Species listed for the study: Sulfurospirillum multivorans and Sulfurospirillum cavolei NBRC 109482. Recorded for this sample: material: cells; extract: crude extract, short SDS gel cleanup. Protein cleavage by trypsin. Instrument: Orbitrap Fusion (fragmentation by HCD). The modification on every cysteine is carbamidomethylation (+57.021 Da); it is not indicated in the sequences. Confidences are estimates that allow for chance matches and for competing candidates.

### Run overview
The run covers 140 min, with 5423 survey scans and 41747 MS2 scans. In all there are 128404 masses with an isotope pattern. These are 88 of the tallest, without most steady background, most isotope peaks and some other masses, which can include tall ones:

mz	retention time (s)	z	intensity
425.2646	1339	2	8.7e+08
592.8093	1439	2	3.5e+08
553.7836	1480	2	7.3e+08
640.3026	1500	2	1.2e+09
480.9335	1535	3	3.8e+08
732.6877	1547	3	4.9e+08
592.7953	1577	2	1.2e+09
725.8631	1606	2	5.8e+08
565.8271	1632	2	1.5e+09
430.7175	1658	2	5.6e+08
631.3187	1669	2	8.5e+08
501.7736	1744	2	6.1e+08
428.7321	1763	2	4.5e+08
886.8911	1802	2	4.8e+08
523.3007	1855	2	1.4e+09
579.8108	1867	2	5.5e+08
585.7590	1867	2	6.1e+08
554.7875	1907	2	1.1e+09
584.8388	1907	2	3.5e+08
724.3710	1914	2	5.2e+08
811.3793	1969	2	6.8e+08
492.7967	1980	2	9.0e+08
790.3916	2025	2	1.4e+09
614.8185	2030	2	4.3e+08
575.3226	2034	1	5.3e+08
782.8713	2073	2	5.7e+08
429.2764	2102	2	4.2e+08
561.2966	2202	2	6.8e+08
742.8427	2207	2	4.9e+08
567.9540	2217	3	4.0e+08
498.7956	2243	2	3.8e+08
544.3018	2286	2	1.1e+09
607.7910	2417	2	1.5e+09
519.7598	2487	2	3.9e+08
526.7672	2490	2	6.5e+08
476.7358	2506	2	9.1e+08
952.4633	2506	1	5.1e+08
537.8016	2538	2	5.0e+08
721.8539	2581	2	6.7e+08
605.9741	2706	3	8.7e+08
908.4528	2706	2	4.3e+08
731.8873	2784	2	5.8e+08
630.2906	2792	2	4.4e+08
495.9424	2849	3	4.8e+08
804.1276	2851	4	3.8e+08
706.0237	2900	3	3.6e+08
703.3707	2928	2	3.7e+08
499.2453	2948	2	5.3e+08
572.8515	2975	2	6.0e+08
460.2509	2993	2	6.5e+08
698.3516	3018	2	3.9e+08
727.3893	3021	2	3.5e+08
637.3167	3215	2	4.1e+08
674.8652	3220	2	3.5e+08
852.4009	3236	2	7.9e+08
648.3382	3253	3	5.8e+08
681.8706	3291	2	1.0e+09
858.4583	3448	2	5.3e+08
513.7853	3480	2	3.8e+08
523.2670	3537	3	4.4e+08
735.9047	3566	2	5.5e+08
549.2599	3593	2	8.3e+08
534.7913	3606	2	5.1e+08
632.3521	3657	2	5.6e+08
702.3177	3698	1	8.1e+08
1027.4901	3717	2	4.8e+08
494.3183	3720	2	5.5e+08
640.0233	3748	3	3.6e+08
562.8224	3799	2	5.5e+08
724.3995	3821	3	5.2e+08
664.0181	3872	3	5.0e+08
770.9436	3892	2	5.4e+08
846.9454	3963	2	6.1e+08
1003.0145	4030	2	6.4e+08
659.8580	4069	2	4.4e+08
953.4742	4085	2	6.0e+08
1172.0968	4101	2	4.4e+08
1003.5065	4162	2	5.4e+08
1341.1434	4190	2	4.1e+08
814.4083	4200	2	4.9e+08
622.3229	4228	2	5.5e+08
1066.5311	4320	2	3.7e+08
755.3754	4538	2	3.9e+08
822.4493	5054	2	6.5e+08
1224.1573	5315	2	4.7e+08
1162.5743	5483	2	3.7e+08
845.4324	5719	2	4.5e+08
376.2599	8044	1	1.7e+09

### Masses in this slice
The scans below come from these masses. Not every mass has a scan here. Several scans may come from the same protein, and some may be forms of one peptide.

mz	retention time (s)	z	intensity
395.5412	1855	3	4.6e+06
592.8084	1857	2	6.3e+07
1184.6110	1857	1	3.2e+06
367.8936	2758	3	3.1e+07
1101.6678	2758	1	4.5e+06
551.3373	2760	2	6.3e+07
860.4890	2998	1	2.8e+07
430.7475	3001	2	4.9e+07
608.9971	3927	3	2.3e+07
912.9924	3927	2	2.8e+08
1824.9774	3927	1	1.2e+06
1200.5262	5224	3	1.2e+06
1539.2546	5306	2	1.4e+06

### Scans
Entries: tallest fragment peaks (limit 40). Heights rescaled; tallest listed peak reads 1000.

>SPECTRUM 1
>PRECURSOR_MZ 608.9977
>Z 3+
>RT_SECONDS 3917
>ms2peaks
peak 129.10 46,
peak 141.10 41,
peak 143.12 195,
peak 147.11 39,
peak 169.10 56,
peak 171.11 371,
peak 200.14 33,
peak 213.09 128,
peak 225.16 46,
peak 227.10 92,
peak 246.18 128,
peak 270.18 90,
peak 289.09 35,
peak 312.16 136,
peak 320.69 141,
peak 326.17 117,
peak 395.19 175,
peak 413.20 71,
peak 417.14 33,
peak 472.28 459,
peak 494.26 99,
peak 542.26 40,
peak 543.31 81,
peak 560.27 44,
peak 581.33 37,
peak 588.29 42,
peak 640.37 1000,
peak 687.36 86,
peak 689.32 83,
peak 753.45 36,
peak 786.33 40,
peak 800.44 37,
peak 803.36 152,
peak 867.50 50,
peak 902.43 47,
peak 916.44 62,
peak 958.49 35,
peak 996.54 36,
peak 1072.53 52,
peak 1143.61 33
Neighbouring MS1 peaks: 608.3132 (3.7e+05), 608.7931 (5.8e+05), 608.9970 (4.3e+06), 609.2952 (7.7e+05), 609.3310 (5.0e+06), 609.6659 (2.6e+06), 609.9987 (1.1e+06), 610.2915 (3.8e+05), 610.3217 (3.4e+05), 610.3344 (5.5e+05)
Fragment assignments:
  147.11 y1
  246.18 y2
  472.28 y4
  543.31 y5
  640.37 y6
  320.69 y6++
  753.45 y7
  867.50 y8
  996.54 y9
  1143.61 y10
  171.11 b2
  270.18 b3
  581.33 b6
  958.49 b9
  1072.53 b10
  129.10 y1-H2O
  143.12 a2
  141.10 internal-PA-CO
  169.10 internal-PA
  213.09 internal-PD
  227.10 internal-PE
  312.16 internal-VPD
  326.17 internal-PEV
  395.19 internal-PAPE
  413.20 internal-PDVT
  494.26 internal-PAPEV
  560.27 internal-PDVTF
  689.32 internal-PDVTFE
Candidate peptides:
1. AVVPDVTFENIPAPEVK: 99%

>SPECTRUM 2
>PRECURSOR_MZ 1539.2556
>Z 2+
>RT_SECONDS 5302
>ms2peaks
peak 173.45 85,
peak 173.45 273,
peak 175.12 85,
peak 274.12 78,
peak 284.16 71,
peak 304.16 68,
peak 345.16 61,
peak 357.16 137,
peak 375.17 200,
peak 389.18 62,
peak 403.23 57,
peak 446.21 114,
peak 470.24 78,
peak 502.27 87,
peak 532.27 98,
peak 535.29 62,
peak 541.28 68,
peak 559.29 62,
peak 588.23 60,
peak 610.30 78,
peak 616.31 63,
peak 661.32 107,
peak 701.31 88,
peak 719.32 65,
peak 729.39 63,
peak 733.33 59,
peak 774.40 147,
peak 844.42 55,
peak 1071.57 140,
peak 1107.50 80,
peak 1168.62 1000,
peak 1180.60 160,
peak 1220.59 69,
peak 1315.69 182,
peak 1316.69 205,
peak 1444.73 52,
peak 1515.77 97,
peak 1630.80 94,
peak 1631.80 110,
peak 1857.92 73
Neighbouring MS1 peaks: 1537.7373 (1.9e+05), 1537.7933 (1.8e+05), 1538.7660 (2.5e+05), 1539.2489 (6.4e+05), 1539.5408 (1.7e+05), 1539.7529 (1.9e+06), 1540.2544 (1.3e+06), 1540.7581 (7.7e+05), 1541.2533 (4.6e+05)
Fragment assignments:
  175.12 y1
  304.16 y2
  403.23 y3
  532.27 y4
  661.32 y5
  774.40 y6
  1071.57 y9
  1168.62 y10
  1315.69 y11
  1444.73 y12
  1515.77 y13
  1630.80 y14
  1857.92 y16
  274.12 b2
  375.17 b3
  559.29 b5
  719.32 b6
  1107.50 b10
  1220.59 b11
  357.16 b3-H2O
  470.24 b4-H2O
  541.28 b5-H2O
  701.31 b6-H2O
  345.16 internal-IAC
  389.18 internal-PYGA
  446.21 internal-CTIA
  502.27 internal-PYGAI
  616.31 internal-PYGAIN
  1316.69 y11 isotope
  1631.80 y14 isotope
Candidate peptides:
1. LCTIACPYGAINIDAEFPPSIIEEVER: 99%

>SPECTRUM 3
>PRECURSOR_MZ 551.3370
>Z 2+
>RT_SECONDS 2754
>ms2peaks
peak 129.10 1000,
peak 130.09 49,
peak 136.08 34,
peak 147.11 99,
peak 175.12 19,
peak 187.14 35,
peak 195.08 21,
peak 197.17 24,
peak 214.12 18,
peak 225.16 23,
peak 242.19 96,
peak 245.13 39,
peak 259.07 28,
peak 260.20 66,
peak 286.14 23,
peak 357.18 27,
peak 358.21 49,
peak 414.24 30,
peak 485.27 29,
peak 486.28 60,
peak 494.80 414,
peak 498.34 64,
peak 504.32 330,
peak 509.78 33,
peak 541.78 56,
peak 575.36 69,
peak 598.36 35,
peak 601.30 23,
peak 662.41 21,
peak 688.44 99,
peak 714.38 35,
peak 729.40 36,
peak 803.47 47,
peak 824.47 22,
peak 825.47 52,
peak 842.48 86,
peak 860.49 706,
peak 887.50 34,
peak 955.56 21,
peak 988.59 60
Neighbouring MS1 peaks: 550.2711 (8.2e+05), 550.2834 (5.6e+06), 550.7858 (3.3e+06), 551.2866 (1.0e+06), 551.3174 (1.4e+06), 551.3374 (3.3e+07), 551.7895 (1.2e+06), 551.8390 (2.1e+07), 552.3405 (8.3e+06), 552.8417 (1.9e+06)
Fragment assignments:
  147.11 y1
  260.20 y2
  504.32 y4
  575.36 y5
  688.44 y6
  803.47 y7
  860.49 y8
  988.59 y9
  494.80 y9++
  242.19 b2
  414.24 b4
  598.36 b6
  842.48 b8
  955.56 b9
  129.10 y1-H2O
  130.09 y1-NH3
  486.28 y9-NH3++
  225.16 b2-NH3
  824.47 b8-H2O
  245.13 internal-PF
  286.14 internal-GDL
  357.18 internal-GDLA
  358.21 internal-PFL
Candidate peptides:
1. IKGDLAPFLK: 99%

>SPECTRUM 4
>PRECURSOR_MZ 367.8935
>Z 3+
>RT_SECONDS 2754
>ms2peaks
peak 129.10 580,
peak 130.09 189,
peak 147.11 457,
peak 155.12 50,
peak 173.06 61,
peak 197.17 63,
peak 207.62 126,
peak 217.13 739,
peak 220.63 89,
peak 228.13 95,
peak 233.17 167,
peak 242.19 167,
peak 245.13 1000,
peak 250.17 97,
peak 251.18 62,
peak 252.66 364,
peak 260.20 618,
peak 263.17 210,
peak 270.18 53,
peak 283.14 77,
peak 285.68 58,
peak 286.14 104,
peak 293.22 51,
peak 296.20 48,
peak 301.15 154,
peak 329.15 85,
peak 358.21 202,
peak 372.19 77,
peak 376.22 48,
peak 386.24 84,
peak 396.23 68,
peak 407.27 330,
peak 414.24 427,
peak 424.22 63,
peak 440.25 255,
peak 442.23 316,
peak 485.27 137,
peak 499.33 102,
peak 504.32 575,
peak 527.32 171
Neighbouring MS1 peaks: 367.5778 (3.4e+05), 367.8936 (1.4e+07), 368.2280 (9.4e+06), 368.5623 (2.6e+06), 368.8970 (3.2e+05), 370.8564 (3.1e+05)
The same neutral mass as scan 3, in a different charge state and at about the same time. Shared peaks include scan 3's b2, b4, y1, y2 and y4.
Fragment assignments:
  147.11 y1
  260.20 y2
  407.27 y3
  504.32 y4
  252.66 y4++
  242.19 b2
  414.24 b4
  207.62 b4++
  527.32 b5
  129.10 y1-H2O
  130.09 y1-NH3
  396.23 b4-H2O
  386.24 a4
  499.33 a5
  173.06 internal-GD
  217.13 internal-PF-CO
  245.13 internal-PF
  286.14 internal-GDL
  301.15 internal-KGD
  358.21 internal-PFL
Candidate peptides:
1. IKGDLAPFLK: 99%

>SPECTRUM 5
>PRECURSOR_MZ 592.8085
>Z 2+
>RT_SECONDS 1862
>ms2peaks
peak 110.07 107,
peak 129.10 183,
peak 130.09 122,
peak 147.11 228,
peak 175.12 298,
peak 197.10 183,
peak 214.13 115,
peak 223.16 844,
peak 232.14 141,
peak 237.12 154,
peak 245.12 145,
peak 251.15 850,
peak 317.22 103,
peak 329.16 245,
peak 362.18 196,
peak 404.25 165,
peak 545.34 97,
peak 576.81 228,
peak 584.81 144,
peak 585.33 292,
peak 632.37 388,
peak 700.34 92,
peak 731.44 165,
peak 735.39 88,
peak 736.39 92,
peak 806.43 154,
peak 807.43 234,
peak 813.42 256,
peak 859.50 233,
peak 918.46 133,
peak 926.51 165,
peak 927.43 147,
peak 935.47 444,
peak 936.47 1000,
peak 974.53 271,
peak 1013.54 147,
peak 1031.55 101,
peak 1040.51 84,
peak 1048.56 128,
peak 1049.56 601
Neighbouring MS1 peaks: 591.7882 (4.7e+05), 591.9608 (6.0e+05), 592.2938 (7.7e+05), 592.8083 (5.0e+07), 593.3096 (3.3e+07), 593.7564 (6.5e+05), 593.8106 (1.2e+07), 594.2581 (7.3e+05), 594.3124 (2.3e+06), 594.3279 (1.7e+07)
Fragment assignments:
  147.11 y1
  317.22 y3
  404.25 y4
  251.15 b2
  129.10 y1-H2O
  130.09 y1-NH3
  362.18 b3-H2O
  223.16 a2
  110.07 H immonium
Candidate peptides:
1. HLEAGCISGLK: 90%

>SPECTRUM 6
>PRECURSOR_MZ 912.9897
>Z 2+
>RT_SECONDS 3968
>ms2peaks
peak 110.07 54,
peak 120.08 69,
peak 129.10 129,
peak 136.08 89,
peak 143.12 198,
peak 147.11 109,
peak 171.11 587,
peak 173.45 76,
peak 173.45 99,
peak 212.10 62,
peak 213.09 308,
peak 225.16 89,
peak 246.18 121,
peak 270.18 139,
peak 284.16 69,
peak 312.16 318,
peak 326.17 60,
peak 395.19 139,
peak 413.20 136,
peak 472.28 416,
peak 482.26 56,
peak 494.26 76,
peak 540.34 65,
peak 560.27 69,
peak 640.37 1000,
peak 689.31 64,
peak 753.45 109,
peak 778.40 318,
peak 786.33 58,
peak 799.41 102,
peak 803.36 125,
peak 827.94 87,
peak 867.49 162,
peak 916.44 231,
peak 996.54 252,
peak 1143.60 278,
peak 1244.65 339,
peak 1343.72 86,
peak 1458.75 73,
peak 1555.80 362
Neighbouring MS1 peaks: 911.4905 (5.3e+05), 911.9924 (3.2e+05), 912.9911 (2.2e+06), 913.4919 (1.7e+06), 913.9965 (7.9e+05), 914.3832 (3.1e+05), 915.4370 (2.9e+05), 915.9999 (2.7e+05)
The same neutral mass as scan 1, in a different charge state. The peaks in common include that scan's y1, y2, y4, y6, y7, y8, y9 and y10.
Fragment assignments:
  147.11 y1
  246.18 y2
  472.28 y4
  640.37 y6
  753.45 y7
  867.49 y8
  996.54 y9
  1143.60 y10
  1244.65 y11
  1343.72 y12
  1458.75 y13
  1555.80 y14
  778.40 y14++
  827.94 y15++
  171.11 b2
  270.18 b3
  482.26 b5
  129.10 y1-H2O
  143.12 a2
  213.09 internal-PD
  312.16 internal-VPD
  326.17 internal-PEV
  395.19 internal-PAPE
  413.20 internal-PDVT
  494.26 internal-PAPEV
  560.27 internal-PDVTF
  689.31 internal-PDVTFE
  120.08 F immonium
Candidate peptides:
1. AVVPDVTFENIPAPEVK: 99%

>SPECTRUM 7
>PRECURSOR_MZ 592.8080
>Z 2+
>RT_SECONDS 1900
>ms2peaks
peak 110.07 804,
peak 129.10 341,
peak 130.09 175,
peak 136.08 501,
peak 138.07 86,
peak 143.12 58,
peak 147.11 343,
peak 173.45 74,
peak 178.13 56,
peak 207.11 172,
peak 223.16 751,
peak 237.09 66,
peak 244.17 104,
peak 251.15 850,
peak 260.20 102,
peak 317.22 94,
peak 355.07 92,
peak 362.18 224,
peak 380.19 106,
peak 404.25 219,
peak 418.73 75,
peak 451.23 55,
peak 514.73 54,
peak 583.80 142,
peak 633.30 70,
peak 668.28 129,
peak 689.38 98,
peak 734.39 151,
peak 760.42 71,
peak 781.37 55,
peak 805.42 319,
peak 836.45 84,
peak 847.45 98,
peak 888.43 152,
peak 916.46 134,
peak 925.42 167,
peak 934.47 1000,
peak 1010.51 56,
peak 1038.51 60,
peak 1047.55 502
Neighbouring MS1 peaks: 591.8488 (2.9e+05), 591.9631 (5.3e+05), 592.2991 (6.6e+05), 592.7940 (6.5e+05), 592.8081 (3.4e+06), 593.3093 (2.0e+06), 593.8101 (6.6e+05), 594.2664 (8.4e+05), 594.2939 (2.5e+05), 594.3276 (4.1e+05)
Same precursor as scan 5. The peaks in common include scan 5's b2, y1, y3 and y4.
Fragment assignments:
  147.11 y1
  260.20 y2
  317.22 y3
  404.25 y4
  734.39 y7
  805.42 y8
  934.47 y9
  1047.55 y10
  251.15 b2
  380.19 b3
  451.23 b4
  668.28 b6
  781.37 b7
  925.42 b9
  1038.51 b10
  129.10 y1-H2O
  130.09 y1-NH3
  916.46 y9-H2O
  362.18 b3-H2O
  223.16 a2
  1010.51 a10
  583.80 parent-H2O++
  110.07 H immonium
Candidate peptides:
1. HLEAGCISGLK: 99%

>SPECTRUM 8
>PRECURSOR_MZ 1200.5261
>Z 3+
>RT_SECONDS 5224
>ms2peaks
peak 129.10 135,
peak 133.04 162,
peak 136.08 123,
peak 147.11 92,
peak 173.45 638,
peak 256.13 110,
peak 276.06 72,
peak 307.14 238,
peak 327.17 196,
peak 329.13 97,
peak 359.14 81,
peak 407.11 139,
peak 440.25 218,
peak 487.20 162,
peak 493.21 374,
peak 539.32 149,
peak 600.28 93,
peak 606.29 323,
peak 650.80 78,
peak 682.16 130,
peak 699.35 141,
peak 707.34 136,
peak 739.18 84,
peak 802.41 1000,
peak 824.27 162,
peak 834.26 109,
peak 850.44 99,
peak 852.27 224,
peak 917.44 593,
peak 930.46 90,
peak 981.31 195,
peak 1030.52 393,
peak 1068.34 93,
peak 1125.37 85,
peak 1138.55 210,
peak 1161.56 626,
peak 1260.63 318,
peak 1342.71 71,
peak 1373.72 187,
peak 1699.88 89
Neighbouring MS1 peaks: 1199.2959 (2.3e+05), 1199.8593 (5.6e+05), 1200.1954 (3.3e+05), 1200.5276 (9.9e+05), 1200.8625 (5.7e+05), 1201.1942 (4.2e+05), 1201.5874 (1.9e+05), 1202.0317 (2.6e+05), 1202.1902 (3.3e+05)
Fragment assignments:
  147.11 y1
  307.14 y2
  493.21 y4
  606.29 y5
  802.41 y7
  917.44 y8
  1030.52 y9
  1161.56 y10
  1260.63 y11
  1373.72 y12
  1699.88 y16
  850.44 y16++
  930.46 y17++
  276.06 b2
  407.11 b3
  682.16 b5
  739.18 b6
  852.27 b7
  981.31 b8
  1068.34 b9
  1125.37 b10
  129.10 y1-H2O
  834.26 b7-H2O
  133.04 a1
  824.27 a7
  256.13 internal-PTG
  327.17 internal-PTGA
  329.13 internal-PAC
  359.14 internal-CPT
  440.25 internal-PTGAL
  539.32 internal-PTGALV
Candidate peptides:
1. CDMCDGIESGPACVSVCPTGALVMIDPVLGECK selected as M+2: 99%

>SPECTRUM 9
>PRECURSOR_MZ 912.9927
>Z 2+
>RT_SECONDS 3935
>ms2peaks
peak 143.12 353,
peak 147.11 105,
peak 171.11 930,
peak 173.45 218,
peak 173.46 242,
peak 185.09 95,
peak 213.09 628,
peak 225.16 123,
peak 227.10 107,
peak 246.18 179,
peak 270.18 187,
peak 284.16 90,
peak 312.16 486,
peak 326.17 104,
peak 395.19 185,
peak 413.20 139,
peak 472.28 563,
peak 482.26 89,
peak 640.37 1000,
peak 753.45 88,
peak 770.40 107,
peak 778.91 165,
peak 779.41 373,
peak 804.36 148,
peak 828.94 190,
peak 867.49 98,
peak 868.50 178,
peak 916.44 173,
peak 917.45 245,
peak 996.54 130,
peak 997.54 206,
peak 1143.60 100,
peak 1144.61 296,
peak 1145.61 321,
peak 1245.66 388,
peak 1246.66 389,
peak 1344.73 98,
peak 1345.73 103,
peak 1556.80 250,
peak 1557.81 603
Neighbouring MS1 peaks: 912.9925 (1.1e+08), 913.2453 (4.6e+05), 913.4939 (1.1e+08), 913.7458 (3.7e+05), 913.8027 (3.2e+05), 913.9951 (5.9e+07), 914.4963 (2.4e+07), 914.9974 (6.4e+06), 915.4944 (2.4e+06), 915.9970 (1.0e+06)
The same neutral mass as scan 1, in a different charge state and at about the same time. The peaks in common include that scan's y1, y2, y4, y6, y7, y8, y9 and y10.
Fragment assignments:
  147.11 y1
  246.18 y2
  472.28 y4
  640.37 y6
  753.45 y7
  867.49 y8
  996.54 y9
  1143.60 y10
  171.11 b2
  270.18 b3
  482.26 b5
  143.12 a2
  312.16 internal-VPD
  326.17 internal-PEV
  395.19 internal-PAPE
  413.20 internal-PDVT
Candidate peptides:
1. AVVPDVTFENIPAPEVK: 99%

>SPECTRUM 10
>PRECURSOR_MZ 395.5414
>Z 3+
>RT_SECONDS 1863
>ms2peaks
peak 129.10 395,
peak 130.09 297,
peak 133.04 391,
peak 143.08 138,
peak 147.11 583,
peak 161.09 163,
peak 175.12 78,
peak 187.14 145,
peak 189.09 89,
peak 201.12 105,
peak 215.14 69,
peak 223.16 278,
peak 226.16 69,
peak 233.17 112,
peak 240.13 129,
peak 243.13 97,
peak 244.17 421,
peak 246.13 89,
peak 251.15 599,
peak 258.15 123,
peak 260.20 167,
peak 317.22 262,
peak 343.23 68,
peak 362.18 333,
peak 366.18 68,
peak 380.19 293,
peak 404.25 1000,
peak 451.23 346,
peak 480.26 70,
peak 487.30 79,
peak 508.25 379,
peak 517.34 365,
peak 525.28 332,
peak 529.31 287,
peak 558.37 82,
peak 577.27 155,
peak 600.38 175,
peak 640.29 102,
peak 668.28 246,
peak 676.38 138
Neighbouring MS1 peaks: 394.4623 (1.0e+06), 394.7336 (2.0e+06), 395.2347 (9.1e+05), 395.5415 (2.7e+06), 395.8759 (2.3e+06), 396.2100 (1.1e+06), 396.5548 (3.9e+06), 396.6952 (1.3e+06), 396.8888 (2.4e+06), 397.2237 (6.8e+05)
Same neutral mass as scan 5, at another charge and at about the same time. Recurring here: that scan's b2, y1, y3 and y4.
Fragment assignments:
  147.11 y1
  260.20 y2
  317.22 y3
  404.25 y4
  517.34 y5
  251.15 b2
  380.19 b3
  451.23 b4
  508.25 b5
  668.28 b6
  129.10 y1-H2O
  130.09 y1-NH3
  362.18 b3-H2O
  223.16 a2
  480.26 a5
  640.29 a6
  201.12 internal-IS
  215.14 internal-LE-CO
  240.13 internal-ISG-H2O
  243.13 internal-LE
  258.15 internal-ISG
  133.04 C(cam) immonium
Candidate peptides:
1. HLEAGCISGLK: 99%

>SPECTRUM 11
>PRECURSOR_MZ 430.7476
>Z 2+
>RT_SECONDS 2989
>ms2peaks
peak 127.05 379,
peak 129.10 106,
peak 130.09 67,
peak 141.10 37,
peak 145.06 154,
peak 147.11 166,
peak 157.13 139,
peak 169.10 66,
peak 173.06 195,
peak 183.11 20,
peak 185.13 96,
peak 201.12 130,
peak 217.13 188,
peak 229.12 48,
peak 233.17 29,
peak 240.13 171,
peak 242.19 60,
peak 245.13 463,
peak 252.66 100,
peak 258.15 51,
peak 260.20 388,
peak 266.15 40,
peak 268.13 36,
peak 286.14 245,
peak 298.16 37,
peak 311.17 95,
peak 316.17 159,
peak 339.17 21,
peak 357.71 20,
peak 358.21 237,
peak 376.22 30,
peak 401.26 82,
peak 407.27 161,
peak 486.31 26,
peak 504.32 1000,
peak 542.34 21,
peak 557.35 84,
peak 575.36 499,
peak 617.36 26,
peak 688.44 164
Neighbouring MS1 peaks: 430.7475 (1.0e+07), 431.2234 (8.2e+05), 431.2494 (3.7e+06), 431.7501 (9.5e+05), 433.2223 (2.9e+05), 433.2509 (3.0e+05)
Compared with scan 4, the neutral mass is about 241.18 Da lighter. The peaks in common include that scan's y1, y2, y3, y4 and y4++. Shifted by that mass: that scan's b4 to 173.06 (b2 here), b5 to 286.14 (b3 here).
Fragment assignments:
  147.11 y1
  260.20 y2
  407.27 y3
  504.32 y4
  252.66 y4++
  575.36 y5
  688.44 y6
  173.06 b2
  286.14 b3
  129.10 y1-H2O
  130.09 y1-NH3
  242.19 y2-H2O
  486.31 y4-H2O
  268.13 b3-H2O
  339.17 b4-H2O
  145.06 a2
  258.15 a3
  141.10 internal-AP-CO
  157.13 internal-LA-CO
  169.10 internal-AP
  185.13 internal-LA
  201.12 internal-DL-CO
  217.13 internal-PF-CO
  229.12 internal-DL
  245.13 internal-PF
  316.17 internal-APF
  358.21 internal-PFL
Candidate peptides:
1. GDLAPFLK: 99%

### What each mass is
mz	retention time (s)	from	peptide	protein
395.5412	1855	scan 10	HLEAGCISGLK	hyfA
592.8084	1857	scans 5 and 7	HLEAGCISGLK	hyfA
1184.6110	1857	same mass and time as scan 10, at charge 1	HLEAGCISGLK	hyfA
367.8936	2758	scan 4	IKGDLAPFLK	hyfA
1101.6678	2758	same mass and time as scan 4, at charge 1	IKGDLAPFLK	hyfA
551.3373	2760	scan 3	IKGDLAPFLK	hyfA
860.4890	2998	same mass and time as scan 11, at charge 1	GDLAPFLK	hyfA
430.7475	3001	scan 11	GDLAPFLK	hyfA
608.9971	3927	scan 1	AVVPDVTFENIPAPEVK	hyfA
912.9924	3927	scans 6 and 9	AVVPDVTFENIPAPEVK	hyfA
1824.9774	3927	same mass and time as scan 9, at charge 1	AVVPDVTFENIPAPEVK	hyfA
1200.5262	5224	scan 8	CDMCDGIESGPACVSVCPTGALVMIDPVLGECK selected as M+2	hyfA
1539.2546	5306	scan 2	LCTIACPYGAINIDAEFPPSIIEEVER	hyfA

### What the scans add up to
- Scans 1, 2, 3, 4, 5, 6, 7, 8, 9, 10 and 11: 6 peptides of Hydrogenase-4 component A, iron-sulfur cluster containing subunit (hyfA, A0AA86ANB0). These scans cover residues 90-127, 133-165 and 170-196 of its 218 residues.